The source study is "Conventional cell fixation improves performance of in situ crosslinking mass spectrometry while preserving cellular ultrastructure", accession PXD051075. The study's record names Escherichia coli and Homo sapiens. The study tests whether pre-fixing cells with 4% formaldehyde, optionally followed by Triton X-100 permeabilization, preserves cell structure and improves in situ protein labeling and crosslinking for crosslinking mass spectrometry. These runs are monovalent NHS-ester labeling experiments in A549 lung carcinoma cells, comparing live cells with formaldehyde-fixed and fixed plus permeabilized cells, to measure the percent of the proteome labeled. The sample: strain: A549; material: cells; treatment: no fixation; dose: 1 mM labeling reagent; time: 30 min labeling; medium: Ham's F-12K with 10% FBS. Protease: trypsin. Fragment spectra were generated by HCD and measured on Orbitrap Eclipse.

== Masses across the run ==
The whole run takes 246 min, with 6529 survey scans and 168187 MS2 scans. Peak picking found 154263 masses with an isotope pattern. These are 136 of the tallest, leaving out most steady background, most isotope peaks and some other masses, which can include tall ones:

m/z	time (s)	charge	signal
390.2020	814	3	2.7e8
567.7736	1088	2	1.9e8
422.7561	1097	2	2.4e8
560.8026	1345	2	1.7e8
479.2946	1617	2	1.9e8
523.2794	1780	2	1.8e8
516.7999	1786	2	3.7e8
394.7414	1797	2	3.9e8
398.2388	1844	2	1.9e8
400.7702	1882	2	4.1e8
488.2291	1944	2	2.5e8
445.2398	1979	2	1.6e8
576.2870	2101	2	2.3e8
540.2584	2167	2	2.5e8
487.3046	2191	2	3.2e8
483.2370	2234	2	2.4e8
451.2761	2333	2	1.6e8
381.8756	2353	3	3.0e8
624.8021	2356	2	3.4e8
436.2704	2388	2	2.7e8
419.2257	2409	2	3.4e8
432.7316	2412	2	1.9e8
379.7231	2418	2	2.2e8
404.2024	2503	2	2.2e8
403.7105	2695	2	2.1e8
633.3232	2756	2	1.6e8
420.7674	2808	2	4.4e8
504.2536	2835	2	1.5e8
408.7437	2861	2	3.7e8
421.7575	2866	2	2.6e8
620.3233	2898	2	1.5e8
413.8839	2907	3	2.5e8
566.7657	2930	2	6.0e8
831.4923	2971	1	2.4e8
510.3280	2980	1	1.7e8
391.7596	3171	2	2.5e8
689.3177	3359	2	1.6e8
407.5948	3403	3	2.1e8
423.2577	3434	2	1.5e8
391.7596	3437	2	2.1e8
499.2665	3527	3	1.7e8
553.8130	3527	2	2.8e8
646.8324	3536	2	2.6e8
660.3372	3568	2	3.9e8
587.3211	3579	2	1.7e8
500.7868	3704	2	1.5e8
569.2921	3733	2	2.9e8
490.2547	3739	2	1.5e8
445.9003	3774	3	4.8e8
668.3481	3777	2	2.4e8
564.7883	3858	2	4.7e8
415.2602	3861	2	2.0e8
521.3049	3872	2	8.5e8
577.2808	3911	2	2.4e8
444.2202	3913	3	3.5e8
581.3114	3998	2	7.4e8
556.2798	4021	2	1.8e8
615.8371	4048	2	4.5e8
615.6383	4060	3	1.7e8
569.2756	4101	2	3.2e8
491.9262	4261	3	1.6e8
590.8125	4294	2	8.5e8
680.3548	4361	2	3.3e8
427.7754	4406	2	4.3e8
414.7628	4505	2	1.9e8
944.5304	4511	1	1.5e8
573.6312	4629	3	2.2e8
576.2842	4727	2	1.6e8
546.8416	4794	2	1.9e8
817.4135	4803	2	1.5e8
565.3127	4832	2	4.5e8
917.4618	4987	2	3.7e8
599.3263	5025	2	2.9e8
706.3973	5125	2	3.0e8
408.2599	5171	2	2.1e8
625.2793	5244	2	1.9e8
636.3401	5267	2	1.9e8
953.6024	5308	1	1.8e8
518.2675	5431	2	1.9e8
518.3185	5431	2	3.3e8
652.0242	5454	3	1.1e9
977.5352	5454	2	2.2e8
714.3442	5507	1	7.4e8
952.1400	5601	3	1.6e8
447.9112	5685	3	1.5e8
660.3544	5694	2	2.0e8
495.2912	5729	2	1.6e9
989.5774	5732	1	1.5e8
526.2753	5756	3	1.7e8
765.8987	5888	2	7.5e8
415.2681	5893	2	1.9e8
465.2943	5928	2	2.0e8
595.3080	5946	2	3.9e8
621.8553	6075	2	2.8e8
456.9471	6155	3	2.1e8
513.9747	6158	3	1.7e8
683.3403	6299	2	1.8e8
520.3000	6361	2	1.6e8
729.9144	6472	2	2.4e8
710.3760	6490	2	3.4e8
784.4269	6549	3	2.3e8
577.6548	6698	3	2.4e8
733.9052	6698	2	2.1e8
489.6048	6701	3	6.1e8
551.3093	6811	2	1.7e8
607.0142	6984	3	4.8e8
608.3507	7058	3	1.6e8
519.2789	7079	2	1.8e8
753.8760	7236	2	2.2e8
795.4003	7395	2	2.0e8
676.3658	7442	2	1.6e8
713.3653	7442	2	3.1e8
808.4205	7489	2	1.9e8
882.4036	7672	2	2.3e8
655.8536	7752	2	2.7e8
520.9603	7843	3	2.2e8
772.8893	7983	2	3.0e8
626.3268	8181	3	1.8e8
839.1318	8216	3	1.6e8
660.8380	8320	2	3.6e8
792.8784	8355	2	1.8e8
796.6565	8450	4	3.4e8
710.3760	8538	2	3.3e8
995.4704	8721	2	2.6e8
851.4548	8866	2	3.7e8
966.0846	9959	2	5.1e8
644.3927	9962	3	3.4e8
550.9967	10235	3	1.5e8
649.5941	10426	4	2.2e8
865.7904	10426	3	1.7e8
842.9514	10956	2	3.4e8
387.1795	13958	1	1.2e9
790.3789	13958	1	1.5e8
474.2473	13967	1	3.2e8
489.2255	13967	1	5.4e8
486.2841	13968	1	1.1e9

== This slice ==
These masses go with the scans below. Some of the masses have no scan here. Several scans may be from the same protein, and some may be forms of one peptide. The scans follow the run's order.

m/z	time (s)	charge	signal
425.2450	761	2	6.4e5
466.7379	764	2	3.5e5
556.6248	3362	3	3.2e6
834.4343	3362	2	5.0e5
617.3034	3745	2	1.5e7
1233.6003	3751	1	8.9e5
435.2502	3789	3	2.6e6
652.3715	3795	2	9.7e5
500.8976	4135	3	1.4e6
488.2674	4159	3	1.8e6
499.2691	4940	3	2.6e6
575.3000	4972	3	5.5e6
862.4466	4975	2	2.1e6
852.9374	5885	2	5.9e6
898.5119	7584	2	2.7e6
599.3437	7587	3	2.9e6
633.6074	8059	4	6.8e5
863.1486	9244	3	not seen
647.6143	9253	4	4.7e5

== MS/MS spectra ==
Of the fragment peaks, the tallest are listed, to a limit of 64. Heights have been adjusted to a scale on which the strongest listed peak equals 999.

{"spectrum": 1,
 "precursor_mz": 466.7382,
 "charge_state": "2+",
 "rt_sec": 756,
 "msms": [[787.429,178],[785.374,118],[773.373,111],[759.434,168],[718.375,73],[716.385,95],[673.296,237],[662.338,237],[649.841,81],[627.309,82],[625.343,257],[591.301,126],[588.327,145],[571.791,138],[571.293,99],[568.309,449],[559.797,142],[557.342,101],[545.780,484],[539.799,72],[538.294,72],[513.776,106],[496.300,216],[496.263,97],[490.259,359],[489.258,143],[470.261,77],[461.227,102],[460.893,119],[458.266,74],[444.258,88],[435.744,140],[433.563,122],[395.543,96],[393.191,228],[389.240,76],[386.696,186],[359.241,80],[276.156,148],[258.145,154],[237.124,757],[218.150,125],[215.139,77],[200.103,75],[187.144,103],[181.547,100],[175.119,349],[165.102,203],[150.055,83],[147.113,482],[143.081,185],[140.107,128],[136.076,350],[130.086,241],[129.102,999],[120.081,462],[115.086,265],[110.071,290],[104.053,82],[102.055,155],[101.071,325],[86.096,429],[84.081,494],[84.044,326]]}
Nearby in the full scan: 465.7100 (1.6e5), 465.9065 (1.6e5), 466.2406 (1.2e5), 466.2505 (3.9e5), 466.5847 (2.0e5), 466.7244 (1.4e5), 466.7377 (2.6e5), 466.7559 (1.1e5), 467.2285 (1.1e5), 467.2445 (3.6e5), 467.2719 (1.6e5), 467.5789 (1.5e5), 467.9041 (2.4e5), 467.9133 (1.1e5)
Interpreted peaks: y(1)-H2O = 129.102; imm(K-NH3) = 84.081; y(1) = 147.113; imm(L/I) = 86.096; imm(E-H2O) = 84.044; imm(Q) = 101.071; a(2) = 115.086; y(1)-NH3 = 130.086; y(6) = 662.338; y(7)-H2O²⁺ = 386.696; b(2) = 143.081; imm(E) = 102.055; y(2)-H2O = 258.145; y(2) = 276.156; y(5) = 591.301; y(7)-NH3 = 773.373; y(3) = 389.240
Potential peptides:
1. AAQASDLEK	99%
From: Transaldolase (TALDO1, P37837)

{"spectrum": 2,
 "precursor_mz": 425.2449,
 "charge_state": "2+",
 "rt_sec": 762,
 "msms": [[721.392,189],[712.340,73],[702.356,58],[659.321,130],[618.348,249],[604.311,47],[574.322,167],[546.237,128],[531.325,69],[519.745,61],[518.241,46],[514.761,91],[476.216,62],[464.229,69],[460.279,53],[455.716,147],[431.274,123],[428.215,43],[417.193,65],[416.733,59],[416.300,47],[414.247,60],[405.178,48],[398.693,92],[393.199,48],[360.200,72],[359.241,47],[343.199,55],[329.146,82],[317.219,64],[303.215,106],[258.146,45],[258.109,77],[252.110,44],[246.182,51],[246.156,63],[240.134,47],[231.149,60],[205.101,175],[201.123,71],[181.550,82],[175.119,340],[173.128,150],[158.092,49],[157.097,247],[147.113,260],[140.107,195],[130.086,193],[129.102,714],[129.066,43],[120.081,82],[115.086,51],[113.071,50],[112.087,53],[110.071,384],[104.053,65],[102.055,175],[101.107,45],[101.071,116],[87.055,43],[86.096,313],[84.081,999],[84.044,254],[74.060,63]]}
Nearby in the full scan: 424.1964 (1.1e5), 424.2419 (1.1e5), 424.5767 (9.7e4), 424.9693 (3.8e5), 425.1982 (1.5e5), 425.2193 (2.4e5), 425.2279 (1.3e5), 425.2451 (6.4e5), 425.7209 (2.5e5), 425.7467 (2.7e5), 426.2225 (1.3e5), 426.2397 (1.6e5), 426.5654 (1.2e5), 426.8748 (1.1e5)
Interpreted peaks: imm(K-NH3) = 84.081; y(1)-H2O = 129.102; y(1) = 147.113; y(1)-NH3 = 130.086; y(7) = 721.392; y(6) = 574.322; imm(F) = 120.081; y(3) = 317.219; p-NH3²⁺ = 416.733; y(2) = 246.182; b(6) = 604.311; a(1) = 101.107
Potential peptides:
1. KFAADAVK	90%
From: Transaldolase (TALDO1, P37837)
Probable co-eluting peptide: RMEELHNQEVQKR (4+, m/z 424.97): y(1) = 175.119; y(2) = 303.215; b(3) = 417.193; y(3) = 431.274; b(4) = 546.237; b(5) = 659.321

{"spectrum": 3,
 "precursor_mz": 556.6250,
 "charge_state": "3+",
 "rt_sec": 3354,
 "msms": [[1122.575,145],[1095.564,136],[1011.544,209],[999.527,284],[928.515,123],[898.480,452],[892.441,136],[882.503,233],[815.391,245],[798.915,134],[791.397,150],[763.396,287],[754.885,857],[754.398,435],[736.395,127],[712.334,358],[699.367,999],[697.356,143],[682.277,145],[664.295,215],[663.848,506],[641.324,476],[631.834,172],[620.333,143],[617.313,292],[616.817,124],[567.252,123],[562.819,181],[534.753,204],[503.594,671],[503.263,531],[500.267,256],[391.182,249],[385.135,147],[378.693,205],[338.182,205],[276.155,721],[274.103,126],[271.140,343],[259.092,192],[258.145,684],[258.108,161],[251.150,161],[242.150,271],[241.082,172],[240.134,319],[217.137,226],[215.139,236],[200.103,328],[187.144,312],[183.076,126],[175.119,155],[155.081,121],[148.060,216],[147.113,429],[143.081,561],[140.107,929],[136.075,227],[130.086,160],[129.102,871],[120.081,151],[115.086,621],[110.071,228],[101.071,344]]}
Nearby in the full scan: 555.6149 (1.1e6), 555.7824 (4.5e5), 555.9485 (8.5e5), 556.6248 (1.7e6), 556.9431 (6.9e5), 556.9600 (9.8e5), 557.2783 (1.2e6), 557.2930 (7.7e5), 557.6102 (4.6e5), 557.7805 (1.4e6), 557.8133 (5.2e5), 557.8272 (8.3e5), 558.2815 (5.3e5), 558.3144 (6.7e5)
Against scan 1, this peptide measures about 735.39 Da heavier. Recurring here: scan 1's b(2), y(1) and y(2).
Interpreted peaks: y(12)²⁺ = 699.367; y(1)-H2O = 129.102; y(13)-NH3²⁺ = 754.885; y(2) = 276.155; y(2)-H2O = 258.145; a(2) = 115.086; b(2) = 143.081; y(11)²⁺ = 663.848; y(5) = 641.324; y(1) = 147.113; imm(Q) = 101.071; b(3) = 271.140; internal-AQ = 200.103; y(13)²⁺ = 763.396; y(3) = 391.182; y(7) = 882.503; imm(H) = 110.071; y(8) = 1011.544; y(9)²⁺ = 562.819; internal-IH = 251.150; y(1)-NH3 = 130.086; y(10)²⁺ = 620.333; y(14)²⁺ = 798.915; y(6)-H2O = 736.395; internal-ASD = 274.103
Potential peptides:
1. AAQASDLEKIHLDEK	99%
From: Transaldolase (TALDO1, P37837)

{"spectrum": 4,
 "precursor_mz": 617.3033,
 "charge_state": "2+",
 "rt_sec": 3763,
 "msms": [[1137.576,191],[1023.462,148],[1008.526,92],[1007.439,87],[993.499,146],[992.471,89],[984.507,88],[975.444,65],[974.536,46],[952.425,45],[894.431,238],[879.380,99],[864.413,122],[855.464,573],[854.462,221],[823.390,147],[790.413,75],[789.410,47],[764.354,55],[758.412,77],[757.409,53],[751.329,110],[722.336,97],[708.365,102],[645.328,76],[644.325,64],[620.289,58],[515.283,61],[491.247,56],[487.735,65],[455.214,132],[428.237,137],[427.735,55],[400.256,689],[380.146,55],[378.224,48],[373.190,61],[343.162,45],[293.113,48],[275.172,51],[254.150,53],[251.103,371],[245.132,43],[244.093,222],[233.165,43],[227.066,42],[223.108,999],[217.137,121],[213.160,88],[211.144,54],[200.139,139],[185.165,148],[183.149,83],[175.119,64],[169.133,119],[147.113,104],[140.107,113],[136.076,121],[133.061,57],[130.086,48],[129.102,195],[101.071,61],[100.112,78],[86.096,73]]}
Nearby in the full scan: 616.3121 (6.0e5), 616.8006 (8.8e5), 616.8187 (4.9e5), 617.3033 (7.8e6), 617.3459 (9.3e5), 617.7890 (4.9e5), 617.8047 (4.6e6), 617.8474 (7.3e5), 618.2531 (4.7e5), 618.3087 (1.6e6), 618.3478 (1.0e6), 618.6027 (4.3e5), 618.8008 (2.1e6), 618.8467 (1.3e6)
Interpreted peaks: a(2) = 223.108; y(4) = 400.256; b(2) = 251.103; y(8) = 854.462; y(1)-H2O = 129.102; internal-PLED = 455.214; imm(Y) = 136.076; y(1) = 147.113; imm(L/I) = 86.096; y(6) = 644.325; y(5) = 515.283; b(3) = 380.146; y(8)²⁺ = 427.735; y(7) = 757.409; internal-PGV = 254.150; y(1)-NH3 = 130.086
Potential peptides:
1. SYEPLEDPGVK	99%
From: Transaldolase (TALDO1, P37837)

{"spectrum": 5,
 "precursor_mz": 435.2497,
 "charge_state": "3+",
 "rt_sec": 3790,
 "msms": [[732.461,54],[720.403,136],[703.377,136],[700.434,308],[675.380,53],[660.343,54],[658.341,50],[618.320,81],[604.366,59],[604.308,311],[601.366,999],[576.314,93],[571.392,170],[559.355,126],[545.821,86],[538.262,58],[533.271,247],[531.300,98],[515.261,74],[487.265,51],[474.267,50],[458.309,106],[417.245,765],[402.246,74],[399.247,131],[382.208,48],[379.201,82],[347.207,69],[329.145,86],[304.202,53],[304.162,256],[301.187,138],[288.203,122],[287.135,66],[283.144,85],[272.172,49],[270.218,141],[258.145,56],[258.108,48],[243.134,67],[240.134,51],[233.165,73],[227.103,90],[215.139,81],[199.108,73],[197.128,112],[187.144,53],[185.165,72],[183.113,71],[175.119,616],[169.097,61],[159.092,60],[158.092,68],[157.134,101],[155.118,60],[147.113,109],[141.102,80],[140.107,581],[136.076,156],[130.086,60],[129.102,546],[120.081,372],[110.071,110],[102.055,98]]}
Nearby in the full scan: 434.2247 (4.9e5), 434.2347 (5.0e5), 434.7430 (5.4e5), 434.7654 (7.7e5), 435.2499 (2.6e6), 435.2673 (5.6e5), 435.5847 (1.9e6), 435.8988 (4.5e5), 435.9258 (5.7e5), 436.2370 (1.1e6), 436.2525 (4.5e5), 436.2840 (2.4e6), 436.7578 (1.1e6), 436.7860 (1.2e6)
Relative to scan 2, this peptide measures about 454.25 Da heavier. The peaks in common include scan 2's b(6). Moved by the same mass: that scan's y(1) to 601.366 (y(4) here), y(2) to 700.434 (y(5) here).
Interpreted peaks: y(4) = 601.366; y(3) = 417.245; y(1) = 175.119; imm(F) = 120.081; b(6) = 604.308; y(5) = 700.434; y(2) = 304.162; b(5) = 533.271; y(4)²⁺ = 301.187; b(7) = 703.377; imm(E) = 102.055; a(6) = 576.314; internal-AADA = 329.145; internal-LE-CO = 215.139; b(5)-H2O = 515.261; b(3) = 347.207; y(1)-NH3 = 158.092; internal-LE = 243.134; y(2)-NH3 = 287.135; a(7) = 675.380; internal-AAD = 258.108
Potential peptides:
1. KFAADAVK[+56.0262]LER	90%
From: Transaldolase (TALDO1, P37837)

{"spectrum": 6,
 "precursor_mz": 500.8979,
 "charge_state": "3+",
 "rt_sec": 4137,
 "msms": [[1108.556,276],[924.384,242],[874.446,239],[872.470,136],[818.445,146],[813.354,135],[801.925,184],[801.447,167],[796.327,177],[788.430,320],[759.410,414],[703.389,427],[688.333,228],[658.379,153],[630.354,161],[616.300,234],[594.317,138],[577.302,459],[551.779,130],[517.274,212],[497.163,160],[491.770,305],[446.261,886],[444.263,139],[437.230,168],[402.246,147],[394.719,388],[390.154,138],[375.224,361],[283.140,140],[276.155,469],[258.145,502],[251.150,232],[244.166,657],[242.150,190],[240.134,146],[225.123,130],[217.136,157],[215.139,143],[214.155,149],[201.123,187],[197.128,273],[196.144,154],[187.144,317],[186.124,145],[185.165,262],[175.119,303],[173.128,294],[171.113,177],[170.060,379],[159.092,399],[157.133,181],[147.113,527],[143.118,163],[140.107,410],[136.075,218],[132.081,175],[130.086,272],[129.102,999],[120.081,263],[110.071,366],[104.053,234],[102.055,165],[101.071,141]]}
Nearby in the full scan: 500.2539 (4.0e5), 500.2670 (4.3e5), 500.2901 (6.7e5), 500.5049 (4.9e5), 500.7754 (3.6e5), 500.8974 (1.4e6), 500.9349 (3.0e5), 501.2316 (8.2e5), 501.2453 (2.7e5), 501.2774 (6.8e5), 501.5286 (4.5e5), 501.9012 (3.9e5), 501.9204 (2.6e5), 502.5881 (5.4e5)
Interpreted peaks: y(1)-H2O = 129.102; y(4) = 446.261; y(1) = 147.113; y(2)-H2O = 258.145; y(2) = 276.155; y(5) = 577.302; imm(W) = 159.092; imm(H) = 110.071; y(3) = 375.224; y(1)-NH3 = 130.086; b(7) = 924.384; imm(M) = 104.053; y(6)-NH3 = 688.333; b(6) = 796.327; b(3) = 437.230; imm(E) = 102.055; internal-HN[+0.9840]ED = 497.163; imm(Q) = 101.071; b(6)-NH3²⁺ = 390.154
Potential peptides:
1. WLHN[+0.9840]EDQMAVEK	90%
From: Transaldolase (TALDO1, P37837)

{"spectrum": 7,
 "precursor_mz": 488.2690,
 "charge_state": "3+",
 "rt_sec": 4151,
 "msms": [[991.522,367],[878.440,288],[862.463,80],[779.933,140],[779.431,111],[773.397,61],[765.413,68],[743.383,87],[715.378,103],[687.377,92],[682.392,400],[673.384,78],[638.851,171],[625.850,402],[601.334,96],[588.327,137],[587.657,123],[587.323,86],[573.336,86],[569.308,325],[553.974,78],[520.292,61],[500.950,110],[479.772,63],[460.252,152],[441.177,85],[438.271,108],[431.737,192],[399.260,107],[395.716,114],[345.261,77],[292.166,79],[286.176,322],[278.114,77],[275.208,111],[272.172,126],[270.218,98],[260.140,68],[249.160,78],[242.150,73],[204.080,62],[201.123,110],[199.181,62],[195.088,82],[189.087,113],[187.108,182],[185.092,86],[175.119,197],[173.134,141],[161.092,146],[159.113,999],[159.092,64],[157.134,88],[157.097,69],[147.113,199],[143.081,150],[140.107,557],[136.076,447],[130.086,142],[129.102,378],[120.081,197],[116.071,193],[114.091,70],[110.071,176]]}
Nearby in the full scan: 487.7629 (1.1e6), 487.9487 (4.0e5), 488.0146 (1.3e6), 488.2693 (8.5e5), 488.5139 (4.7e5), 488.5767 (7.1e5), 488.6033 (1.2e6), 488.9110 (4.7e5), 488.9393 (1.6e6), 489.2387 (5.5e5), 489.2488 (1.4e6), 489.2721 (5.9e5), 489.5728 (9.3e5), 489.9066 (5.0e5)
Interpreted peaks: a(2) = 159.113; imm(Y) = 136.076; y(1)-H2O = 129.102; y(7) = 991.522; y(6) = 878.440; y(1) = 147.113; b(7)²⁺ = 431.737; b(2) = 187.108; y(9)²⁺ = 638.851; y(1)-NH3 = 130.086; y(8)²⁺ = 588.327; y(2) = 275.208; y(3) = 438.271; internal-TK[+56.0262]I = 399.260; y(5) = 715.378; y(4) = 601.334; internal-YNY = 441.177; b(7) = 862.463
Potential peptides:
1. SVTK[+56.0262]IYNYYKK	90%
From: Transaldolase (TALDO1, P37837)

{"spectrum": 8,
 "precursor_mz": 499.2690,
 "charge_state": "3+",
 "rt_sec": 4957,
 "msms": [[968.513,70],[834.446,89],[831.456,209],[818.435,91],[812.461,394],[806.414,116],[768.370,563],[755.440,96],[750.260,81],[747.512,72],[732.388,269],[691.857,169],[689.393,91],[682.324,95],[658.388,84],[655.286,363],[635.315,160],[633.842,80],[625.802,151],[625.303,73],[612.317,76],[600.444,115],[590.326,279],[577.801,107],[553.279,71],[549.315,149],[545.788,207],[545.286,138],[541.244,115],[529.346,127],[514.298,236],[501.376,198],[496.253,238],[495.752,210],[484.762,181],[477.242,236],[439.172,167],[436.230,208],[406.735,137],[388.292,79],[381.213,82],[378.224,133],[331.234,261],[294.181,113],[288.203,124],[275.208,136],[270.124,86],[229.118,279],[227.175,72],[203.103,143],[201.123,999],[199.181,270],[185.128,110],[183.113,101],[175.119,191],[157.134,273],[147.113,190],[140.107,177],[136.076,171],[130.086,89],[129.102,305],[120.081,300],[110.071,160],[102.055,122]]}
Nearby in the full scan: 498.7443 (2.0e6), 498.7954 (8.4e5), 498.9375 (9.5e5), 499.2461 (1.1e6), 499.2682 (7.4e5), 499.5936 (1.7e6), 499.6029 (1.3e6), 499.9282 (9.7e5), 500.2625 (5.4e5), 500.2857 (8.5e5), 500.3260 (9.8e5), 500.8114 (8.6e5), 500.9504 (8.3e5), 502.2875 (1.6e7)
Interpreted peaks: y(1)-H2O = 129.102; a(2) = 199.181; y(6) = 732.388; y(2) = 331.234; y(7) = 831.456; y(1) = 147.113; y(8)²⁺ = 484.762; y(11)²⁺ = 691.857; y(10)²⁺ = 635.315; imm(H) = 110.071; y(9)²⁺ = 577.801; y(1)-NH3 = 130.086; b(2) = 227.175; y(8) = 968.513
Potential peptides:
1. ILDWHVANTDK[+56.0262]K	80%
From: Transaldolase (TALDO1, P37837), if the peptide is right

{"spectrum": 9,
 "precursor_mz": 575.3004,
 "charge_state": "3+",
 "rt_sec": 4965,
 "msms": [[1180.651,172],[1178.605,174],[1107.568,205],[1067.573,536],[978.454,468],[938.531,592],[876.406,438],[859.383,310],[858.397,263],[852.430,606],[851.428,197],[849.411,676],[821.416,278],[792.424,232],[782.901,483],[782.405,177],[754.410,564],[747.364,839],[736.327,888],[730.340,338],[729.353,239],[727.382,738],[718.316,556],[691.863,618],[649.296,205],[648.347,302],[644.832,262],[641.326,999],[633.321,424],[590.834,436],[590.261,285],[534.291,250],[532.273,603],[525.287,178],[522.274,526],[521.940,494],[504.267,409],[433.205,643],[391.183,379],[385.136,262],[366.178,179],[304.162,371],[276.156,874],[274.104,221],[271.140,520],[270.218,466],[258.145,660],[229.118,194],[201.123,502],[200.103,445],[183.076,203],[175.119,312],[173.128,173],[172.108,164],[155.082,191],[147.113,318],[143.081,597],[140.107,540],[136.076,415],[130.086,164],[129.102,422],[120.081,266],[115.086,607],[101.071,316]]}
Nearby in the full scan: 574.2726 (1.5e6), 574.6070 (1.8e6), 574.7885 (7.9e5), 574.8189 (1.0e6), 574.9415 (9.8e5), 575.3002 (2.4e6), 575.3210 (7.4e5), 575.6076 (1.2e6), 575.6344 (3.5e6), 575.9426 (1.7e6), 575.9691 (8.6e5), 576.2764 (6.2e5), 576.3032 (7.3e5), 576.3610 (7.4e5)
Against scan 3, the neutral mass is about 56.03 Da heavier. Recurring here: scan 3's b(2), b(3), y(1), y(2), y(3) and y(5). Moved by the same mass, divided by the ion's charge: that scan's y(7) to 938.531, y(8) to 1067.573, y(9)²⁺ to 590.834, y(10)²⁺ to 648.347, y(11)²⁺ to 691.863.
Interpreted peaks: y(5) = 641.326; y(2) = 276.156; y(12)²⁺ = 727.382; y(2)-H2O = 258.145; y(11)²⁺ = 691.863; a(2) = 115.086; b(2) = 143.081; y(7) = 938.531; y(6) = 754.410; y(8) = 1067.573; b(3) = 271.140; internal-DL-CO = 201.123; y(13)-NH3²⁺ = 782.901; internal-AQ = 200.103; y(9)²⁺ = 590.834; y(1)-H2O = 129.102; y(4) = 504.267; y(3) = 391.183; y(1) = 147.113; imm(Q) = 101.071; y(10)²⁺ = 648.347; y(8)²⁺ = 534.291; internal-ASD = 274.104; internal-DL = 229.118; internal-HLD = 366.178; y(8)-H2O²⁺ = 525.287; y(13)-H2O²⁺ = 782.405; y(9) = 1180.651; y(1)-NH3 = 130.086; internal-AQ-CO = 172.108
Potential peptides:
1. AAQASDLEK[+56.0262]IHLDEK	90%
From: Transaldolase (TALDO1, P37837)

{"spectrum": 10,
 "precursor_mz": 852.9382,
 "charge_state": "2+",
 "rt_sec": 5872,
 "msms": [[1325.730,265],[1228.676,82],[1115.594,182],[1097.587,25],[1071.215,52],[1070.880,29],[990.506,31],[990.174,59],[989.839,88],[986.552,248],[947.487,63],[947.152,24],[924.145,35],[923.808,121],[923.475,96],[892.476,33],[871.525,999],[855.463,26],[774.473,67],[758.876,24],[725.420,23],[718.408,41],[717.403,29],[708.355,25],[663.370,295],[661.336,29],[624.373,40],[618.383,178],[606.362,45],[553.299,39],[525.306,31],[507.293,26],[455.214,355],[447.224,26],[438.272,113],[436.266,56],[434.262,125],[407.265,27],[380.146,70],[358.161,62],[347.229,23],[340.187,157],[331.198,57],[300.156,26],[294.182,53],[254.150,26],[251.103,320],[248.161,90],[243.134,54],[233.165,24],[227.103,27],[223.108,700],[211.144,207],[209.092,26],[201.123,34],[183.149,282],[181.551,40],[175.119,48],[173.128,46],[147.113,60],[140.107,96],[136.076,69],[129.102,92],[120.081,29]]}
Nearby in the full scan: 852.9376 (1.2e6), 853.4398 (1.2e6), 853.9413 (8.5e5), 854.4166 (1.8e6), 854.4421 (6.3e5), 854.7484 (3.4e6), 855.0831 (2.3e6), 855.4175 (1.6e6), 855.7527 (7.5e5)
Compared with scan 4, the neutral mass is about 471.27 Da heavier. The peaks in common include scan 4's b(2), b(3) and y(1). Moved by the same mass: scan 4's y(4) to 871.525 (y(8) here), y(5) to 986.552 (y(9) here), y(6) to 1115.594 (y(10) here), y(7) to 1228.676 (y(11) here), y(8) to 1325.730 (y(12) here).
Interpreted peaks: y(8) = 871.525; a(2) = 223.108; internal-PLED = 455.214; b(2) = 251.103; y(12)²⁺ = 663.370; internal-PL-CO = 183.149; y(12) = 1325.730; y(9) = 986.552; internal-PL = 211.144; y(10) = 1115.594; y(5) = 618.383; internal-EPL = 340.187; y(4) = 434.262; internal-PGVK[+56.0262] = 438.272; y(1)-H2O = 129.102; y(2) = 248.161; y(11) = 1228.676; b(3) = 380.146; imm(Y) = 136.076; y(7) = 774.473; internal-LED = 358.161; y(1) = 147.113; y(8)²⁺ = 436.266; internal-LE = 243.134; internal-VT-CO = 173.128; internal-PGVK[+56.0262]SV = 624.373; internal-VT = 201.123; internal-PGVK[+56.0262]S = 525.306; internal-EP = 227.103; internal-EP-H2O = 209.092; internal-PGV = 254.150; y(10)-H2O = 1097.587; y(3) = 347.229
Potential peptides:
1. SYEPLEDPGVK[+56.0262]SVTK	90%
From: Transaldolase (TALDO1, P37837)

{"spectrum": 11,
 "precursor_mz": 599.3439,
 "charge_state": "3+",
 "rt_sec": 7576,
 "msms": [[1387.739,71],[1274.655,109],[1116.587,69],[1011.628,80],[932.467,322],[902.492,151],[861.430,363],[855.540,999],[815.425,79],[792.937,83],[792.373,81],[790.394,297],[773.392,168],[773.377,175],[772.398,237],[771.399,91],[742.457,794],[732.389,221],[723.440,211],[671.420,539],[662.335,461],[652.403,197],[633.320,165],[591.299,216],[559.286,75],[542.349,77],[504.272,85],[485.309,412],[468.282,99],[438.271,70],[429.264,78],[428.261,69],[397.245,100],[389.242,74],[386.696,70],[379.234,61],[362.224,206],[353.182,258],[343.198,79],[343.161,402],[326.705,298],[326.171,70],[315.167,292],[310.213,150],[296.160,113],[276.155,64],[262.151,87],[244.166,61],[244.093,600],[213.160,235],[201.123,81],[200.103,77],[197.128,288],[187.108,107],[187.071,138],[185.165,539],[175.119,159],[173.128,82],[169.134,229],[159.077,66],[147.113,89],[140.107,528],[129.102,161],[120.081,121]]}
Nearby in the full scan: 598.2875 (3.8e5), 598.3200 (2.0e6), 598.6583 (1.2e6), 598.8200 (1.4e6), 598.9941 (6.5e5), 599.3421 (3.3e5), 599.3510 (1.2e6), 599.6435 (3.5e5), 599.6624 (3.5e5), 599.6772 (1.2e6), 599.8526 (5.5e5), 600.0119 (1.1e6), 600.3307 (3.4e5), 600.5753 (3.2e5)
Compared with scan 1, the neutral mass is about 863.55 Da heavier. Shared peaks include that scan's y(1), y(2), y(3), y(5) and y(6).
Interpreted peaks: a(2) = 185.165; y(6) = 662.335; y(8) = 861.430; y(9) = 932.467; y(7) = 790.394; b(2) = 213.160; y(5) = 591.299; internal-PVLSAK[+56.0262] = 652.403; y(1)-H2O = 129.102; b(3) = 310.213; y(12) = 1274.655; internal-PVLS = 397.245; internal-PVLSA = 468.282; y(1) = 147.113; internal-SAK[+56.0262] = 343.198; y(3) = 389.242; y(13) = 1387.739; y(7)-H2O²⁺ = 386.696; y(10) = 1116.587; y(2) = 276.155
Potential peptides:
1. LVPVLSAK[+56.0262]AAQASDLEK	90%
From: Transaldolase (TALDO1, P37837)

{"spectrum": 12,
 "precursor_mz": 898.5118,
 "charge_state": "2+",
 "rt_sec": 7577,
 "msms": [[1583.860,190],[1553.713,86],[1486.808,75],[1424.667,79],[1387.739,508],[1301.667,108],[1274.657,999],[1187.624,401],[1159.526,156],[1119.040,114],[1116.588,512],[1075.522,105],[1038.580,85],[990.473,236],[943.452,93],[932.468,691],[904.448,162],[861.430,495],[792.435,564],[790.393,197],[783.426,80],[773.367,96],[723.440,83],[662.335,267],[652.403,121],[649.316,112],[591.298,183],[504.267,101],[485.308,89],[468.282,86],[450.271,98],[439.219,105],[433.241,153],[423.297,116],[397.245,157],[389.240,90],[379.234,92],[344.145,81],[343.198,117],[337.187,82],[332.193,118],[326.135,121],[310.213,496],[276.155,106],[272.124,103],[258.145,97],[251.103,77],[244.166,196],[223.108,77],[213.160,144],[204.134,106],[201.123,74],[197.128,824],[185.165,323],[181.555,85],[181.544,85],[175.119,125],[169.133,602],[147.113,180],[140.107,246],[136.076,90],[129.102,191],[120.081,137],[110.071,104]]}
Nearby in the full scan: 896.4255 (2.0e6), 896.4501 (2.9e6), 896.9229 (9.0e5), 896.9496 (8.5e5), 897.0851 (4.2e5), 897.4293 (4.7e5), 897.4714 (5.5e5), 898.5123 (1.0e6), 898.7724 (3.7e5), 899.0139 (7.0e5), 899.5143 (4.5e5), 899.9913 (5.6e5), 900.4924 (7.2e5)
The same neutral mass as scan 11, in a different charge state and at about the same time. Shared peaks include scan 11's y(5), y(6), y(7), y(8), y(9), y(10), y(12) and y(13).
Interpreted peaks: y(12) = 1274.657; internal-VP = 197.128; y(9) = 932.468; internal-VP-CO = 169.133; y(15)²⁺ = 792.435; y(10) = 1116.588; y(13) = 1387.739; b(3) = 310.213; y(8) = 861.430; y(11) = 1187.624; a(2) = 185.165; y(6) = 662.335; y(7) = 790.393; y(1)-H2O = 129.102; y(15) = 1583.860; y(5) = 591.298; y(1) = 147.113; internal-PVLS = 397.245; b(2) = 213.160; internal-PVLSAK[+56.0262] = 652.403; internal-SAK[+56.0262] = 343.198; y(2) = 276.155; y(4) = 504.267; y(2)-H2O = 258.145; y(7)-NH3 = 773.367; y(3) = 389.240; internal-PVLSA = 468.282; y(15)-H2O²⁺ = 783.426; y(14) = 1486.808; internal-LS = 201.123
Potential peptides:
1. LVPVLSAK[+56.0262]AAQASDLEK	90%
From: Transaldolase (TALDO1, P37837)

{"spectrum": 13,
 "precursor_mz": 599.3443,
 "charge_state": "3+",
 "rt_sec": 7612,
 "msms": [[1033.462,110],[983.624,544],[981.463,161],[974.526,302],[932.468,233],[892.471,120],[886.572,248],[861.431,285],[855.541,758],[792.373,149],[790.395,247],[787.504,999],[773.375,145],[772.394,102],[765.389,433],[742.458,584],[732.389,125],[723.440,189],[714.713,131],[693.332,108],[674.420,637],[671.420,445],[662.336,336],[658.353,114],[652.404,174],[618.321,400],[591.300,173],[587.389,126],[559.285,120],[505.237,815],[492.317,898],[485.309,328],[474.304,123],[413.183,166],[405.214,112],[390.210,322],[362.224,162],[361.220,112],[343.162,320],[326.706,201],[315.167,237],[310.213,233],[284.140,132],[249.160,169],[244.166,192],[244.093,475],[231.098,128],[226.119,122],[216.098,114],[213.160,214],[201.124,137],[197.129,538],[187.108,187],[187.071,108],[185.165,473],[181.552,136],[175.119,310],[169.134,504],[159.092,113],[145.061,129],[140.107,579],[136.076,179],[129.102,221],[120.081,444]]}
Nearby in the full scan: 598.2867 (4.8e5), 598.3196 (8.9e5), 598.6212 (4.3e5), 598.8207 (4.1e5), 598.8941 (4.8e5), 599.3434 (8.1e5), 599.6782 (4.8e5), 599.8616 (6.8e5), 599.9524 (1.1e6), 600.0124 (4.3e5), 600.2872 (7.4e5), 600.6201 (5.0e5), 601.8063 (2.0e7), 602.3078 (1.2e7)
Interpreted peaks: a(2) = 185.165; y(6) = 662.336; y(8) = 861.431; y(7) = 790.395; y(9) = 932.468; b(3) = 310.213; y(1)-H2O = 129.102; b(2) = 213.160; y(5) = 591.300; y(7)-NH3 = 773.375
Potential peptides:
1. LVPVLSAK[+56.0262]AAQASDLEK	40%
From: Transaldolase (TALDO1, P37837), if the peptide is right

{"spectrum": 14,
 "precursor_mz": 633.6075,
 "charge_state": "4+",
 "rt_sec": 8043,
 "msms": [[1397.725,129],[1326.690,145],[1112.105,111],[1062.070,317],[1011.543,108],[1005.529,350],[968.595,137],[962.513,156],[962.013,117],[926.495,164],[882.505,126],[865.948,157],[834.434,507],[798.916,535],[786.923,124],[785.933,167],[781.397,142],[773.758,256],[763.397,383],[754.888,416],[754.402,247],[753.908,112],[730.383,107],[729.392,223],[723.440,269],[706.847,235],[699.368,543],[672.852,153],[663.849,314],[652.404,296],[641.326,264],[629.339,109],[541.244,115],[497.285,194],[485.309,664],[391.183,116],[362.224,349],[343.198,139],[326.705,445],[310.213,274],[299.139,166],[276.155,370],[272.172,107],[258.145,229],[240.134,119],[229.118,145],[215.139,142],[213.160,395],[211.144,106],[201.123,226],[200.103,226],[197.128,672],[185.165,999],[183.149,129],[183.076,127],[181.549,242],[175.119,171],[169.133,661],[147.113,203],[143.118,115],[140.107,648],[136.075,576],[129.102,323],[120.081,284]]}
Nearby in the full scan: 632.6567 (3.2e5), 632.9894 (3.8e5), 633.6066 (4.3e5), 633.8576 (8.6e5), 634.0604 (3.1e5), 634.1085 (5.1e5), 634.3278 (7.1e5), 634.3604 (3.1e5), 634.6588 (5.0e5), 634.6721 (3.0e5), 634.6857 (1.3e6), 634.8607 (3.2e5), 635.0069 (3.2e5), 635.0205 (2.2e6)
Compared with scan 11, the neutral mass is about 735.39 Da heavier. The peaks in common include that scan's b(2), b(3), y(1) and y(2). Moved by the same mass: scan 11's y(5) to 1326.690 (y(11) here), y(6) to 1397.725 (y(12) here).
Interpreted peaks: a(2) = 185.165; internal-VP = 197.128; internal-VP-CO = 169.133; y(12)²⁺ = 699.368; y(14)²⁺ = 798.916; y(15)²⁺ = 834.434; y(13)-NH3²⁺ = 754.888; b(2) = 213.160; y(13)²⁺ = 763.397; y(2) = 276.155; y(18)²⁺ = 1005.529; y(1)-H2O = 129.102; y(19)²⁺ = 1062.070; y(11)²⁺ = 663.849; internal-PVLSAK[+56.0262] = 652.404; b(3) = 310.213; y(5) = 641.326; y(21)³⁺ = 773.758; y(2)-H2O = 258.145; internal-AQ = 200.103; internal-LS = 201.123; y(1) = 147.113; y(16)²⁺ = 926.495; y(17)²⁺ M+1 = 962.513; y(11) = 1326.690; internal-DL = 229.118; internal-SAK[+56.0262] = 343.198; y(12) = 1397.725; y(7) = 882.505; y(17)²⁺ = 962.013; y(3) = 391.183; y(8) = 1011.543
Potential peptides:
1. LVPVLSAK[+56.0262]AAQASDLEKIHLDEK	90%
From: Transaldolase (TALDO1, P37837)

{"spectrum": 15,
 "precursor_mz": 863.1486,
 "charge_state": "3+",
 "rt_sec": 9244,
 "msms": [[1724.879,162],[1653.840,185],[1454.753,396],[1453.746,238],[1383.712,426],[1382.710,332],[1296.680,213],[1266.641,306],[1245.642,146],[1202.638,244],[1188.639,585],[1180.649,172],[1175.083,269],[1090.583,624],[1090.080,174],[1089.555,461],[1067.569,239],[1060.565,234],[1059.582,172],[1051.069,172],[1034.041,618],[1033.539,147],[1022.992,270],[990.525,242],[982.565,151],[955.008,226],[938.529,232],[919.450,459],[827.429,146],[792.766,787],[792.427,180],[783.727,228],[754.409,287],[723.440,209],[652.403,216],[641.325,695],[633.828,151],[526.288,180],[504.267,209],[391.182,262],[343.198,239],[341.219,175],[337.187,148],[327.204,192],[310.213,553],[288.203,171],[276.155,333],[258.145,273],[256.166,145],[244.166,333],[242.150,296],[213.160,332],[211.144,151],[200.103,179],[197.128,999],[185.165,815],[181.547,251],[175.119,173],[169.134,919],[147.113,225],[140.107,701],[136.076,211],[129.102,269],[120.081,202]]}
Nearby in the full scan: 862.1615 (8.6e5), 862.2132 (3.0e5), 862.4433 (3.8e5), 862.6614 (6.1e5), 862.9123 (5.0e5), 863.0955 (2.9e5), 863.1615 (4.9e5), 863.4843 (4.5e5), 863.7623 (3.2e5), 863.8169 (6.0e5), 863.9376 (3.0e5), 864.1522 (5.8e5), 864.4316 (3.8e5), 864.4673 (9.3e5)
Against scan 14, this peptide measures about 56.02 Da heavier. The peaks in common include that scan's b(2), b(3), y(1), y(2), y(3) and y(5). Moved by the same mass, divided by the ion's charge: that scan's y(7) to 938.529, y(8) to 1067.569, y(11) to 1382.710, y(12) to 1453.746, y(18)²⁺ to 1033.539.
Interpreted peaks: a(2) = 185.165; y(5) = 641.325; b(3) = 310.213; y(11) M+1 = 1383.712; y(12) M+1 = 1454.753; y(2) = 276.155; y(11) = 1382.710; b(2) = 213.160; y(6) = 754.409; y(2)-H2O = 258.145; y(1)-H2O = 129.102; y(3) = 391.182; y(8) = 1067.569; internal-SAK[+56.0262] = 343.198; y(12) = 1453.746; y(7) = 938.529; y(1) = 147.113; internal-PVLSAK[+56.0262] = 652.403; y(4) = 504.267; internal-AK[+56.0262]A = 327.204; y(21)³⁺ = 792.427; y(19)²⁺ = 1090.080; y(9) = 1180.649; y(18)²⁺ = 1033.539
Potential peptides:
1. LVPVLSAK[+56.0262]AAQASDLEK[+56.0262]IHLDEK	85%
From: Transaldolase (TALDO1, P37837)

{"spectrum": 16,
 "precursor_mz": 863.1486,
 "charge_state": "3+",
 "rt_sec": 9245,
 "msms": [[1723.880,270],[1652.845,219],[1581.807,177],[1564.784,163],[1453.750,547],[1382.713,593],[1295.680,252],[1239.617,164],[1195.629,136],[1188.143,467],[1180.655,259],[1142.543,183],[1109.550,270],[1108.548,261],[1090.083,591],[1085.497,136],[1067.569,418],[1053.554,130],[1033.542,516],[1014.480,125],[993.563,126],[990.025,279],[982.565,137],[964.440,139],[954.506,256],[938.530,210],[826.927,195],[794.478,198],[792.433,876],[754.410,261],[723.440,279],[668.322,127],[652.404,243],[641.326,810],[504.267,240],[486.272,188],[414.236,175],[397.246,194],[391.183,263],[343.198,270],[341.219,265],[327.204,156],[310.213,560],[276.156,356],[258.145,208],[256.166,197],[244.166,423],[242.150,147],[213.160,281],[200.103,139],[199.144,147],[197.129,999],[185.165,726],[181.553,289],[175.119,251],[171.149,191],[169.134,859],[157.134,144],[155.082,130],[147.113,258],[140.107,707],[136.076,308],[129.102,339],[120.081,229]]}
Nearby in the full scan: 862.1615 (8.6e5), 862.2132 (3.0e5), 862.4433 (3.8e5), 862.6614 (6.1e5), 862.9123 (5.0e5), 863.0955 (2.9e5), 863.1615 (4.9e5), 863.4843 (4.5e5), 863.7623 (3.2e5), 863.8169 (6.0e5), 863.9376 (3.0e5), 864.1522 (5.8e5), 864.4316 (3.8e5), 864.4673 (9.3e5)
The same precursor as scan 15 and at about the same time. Recurring here: scan 15's y(7), y(8), y(9), y(11), y(12), y(18)²⁺, y(19)²⁺ and y(21)³⁺.
Interpreted peaks: internal-VP = 197.129; y(21)³⁺ = 792.433; internal-VP-CO = 169.134; y(5) = 641.326; a(2) = 185.165; y(11) = 1382.713; y(19)²⁺ = 1090.083; b(3) = 310.213; y(12) = 1453.750; y(18)²⁺ = 1033.542; y(21)²⁺ = 1188.143; y(8) = 1067.569; y(2) = 276.156; y(1)-H2O = 129.102; b(2) = 213.160; y(17)²⁺ = 990.025; y(15) = 1723.880; internal-SAK[+56.0262] = 343.198; y(3) = 391.183; y(6) = 754.410; y(9) = 1180.655; y(1) = 147.113; y(16)²⁺ = 954.506; y(10) = 1295.680; internal-PVLSAK[+56.0262] = 652.404; y(4) = 504.267; y(14) = 1652.845; y(7) = 938.530; y(2)-H2O = 258.145; internal-AK[+56.0262] = 256.166; y(14)²⁺ = 826.927; internal-PVLS = 397.246; y(13) = 1581.807; internal-SAK[+56.0262]A = 414.236; y(13)-NH3 = 1564.784; internal-AK[+56.0262]A = 327.204; internal-AQ = 200.103
Potential peptides:
1. LVPVLSAK[+56.0262]AAQASDLEK[+56.0262]IHLDEK	90%
From: Transaldolase (TALDO1, P37837)

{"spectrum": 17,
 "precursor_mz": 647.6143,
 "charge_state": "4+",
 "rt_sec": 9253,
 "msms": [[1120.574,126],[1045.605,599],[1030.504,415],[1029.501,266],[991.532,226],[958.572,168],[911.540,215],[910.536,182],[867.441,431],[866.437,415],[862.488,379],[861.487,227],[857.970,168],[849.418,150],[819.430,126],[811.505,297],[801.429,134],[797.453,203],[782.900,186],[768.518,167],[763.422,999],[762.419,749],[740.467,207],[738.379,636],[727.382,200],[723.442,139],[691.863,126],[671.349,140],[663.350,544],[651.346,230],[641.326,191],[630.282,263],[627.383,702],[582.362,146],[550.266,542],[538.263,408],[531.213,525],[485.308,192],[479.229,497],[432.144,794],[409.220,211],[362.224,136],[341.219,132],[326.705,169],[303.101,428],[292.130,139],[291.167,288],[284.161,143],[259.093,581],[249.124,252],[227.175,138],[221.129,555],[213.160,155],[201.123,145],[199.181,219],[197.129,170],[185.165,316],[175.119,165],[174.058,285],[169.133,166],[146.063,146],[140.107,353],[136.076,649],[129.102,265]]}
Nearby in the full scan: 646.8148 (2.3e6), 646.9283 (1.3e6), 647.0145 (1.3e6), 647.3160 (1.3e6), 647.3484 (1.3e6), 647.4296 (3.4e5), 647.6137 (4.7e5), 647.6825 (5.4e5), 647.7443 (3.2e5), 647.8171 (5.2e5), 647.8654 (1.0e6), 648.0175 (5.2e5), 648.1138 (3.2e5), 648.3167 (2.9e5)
Interpreted peaks: a(2) = 185.165; y(1)-H2O = 129.102; y(12)²⁺ = 727.382; y(5) = 641.326; y(13)-NH3²⁺ = 782.900; b(2) = 213.160; y(11)²⁺ = 691.863
Potential peptides:
1. LVPVLSAK[+56.0262]AAQASDLEK[+56.0262]IHLDEK	35%
From: Transaldolase (TALDO1, P37837), if the peptide is right

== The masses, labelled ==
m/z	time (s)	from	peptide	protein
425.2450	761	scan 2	KFAADAVK	TALDO1
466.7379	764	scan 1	AAQASDLEK	TALDO1
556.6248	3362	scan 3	AAQASDLEKIHLDEK	TALDO1
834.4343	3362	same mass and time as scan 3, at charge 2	AAQASDLEKIHLDEK	TALDO1
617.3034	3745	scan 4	SYEPLEDPGVK	TALDO1
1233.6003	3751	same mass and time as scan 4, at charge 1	SYEPLEDPGVK	TALDO1
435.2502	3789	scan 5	KFAADAVK[+56.0262]LER	TALDO1
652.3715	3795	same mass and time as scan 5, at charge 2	KFAADAVK[+56.0262]LER	TALDO1
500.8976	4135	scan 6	WLHN[+0.9840]EDQMAVEK	TALDO1
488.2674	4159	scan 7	SVTK[+56.0262]IYNYYKK	TALDO1
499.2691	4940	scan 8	ILDWHVANTDK[+56.0262]K (uncertain)	TALDO1, if the peptide is right
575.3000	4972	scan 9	AAQASDLEK[+56.0262]IHLDEK	TALDO1
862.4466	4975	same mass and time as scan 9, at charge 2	AAQASDLEK[+56.0262]IHLDEK	TALDO1
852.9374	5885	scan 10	SYEPLEDPGVK[+56.0262]SVTK	TALDO1
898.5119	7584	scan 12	LVPVLSAK[+56.0262]AAQASDLEK	TALDO1
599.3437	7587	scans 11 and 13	LVPVLSAK[+56.0262]AAQASDLEK	TALDO1
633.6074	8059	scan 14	LVPVLSAK[+56.0262]AAQASDLEKIHLDEK	TALDO1
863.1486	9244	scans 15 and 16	LVPVLSAK[+56.0262]AAQASDLEK[+56.0262]IHLDEK	TALDO1
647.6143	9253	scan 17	LVPVLSAK[+56.0262]AAQASDLEK[+56.0262]IHLDEK (only a guess)	TALDO1, if the peptide is right

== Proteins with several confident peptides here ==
- Scans 1, 2, 3, 4, 5, 6, 7, 9, 10, 11, 12, 14, 15 and 16: 10 peptides of Transaldolase (TALDO1, P37837). These scans cover residues 205-226, 270-292, 296-307 and 314-324 of its 337 residues. Scans 8, 13 and 17 may belong here too.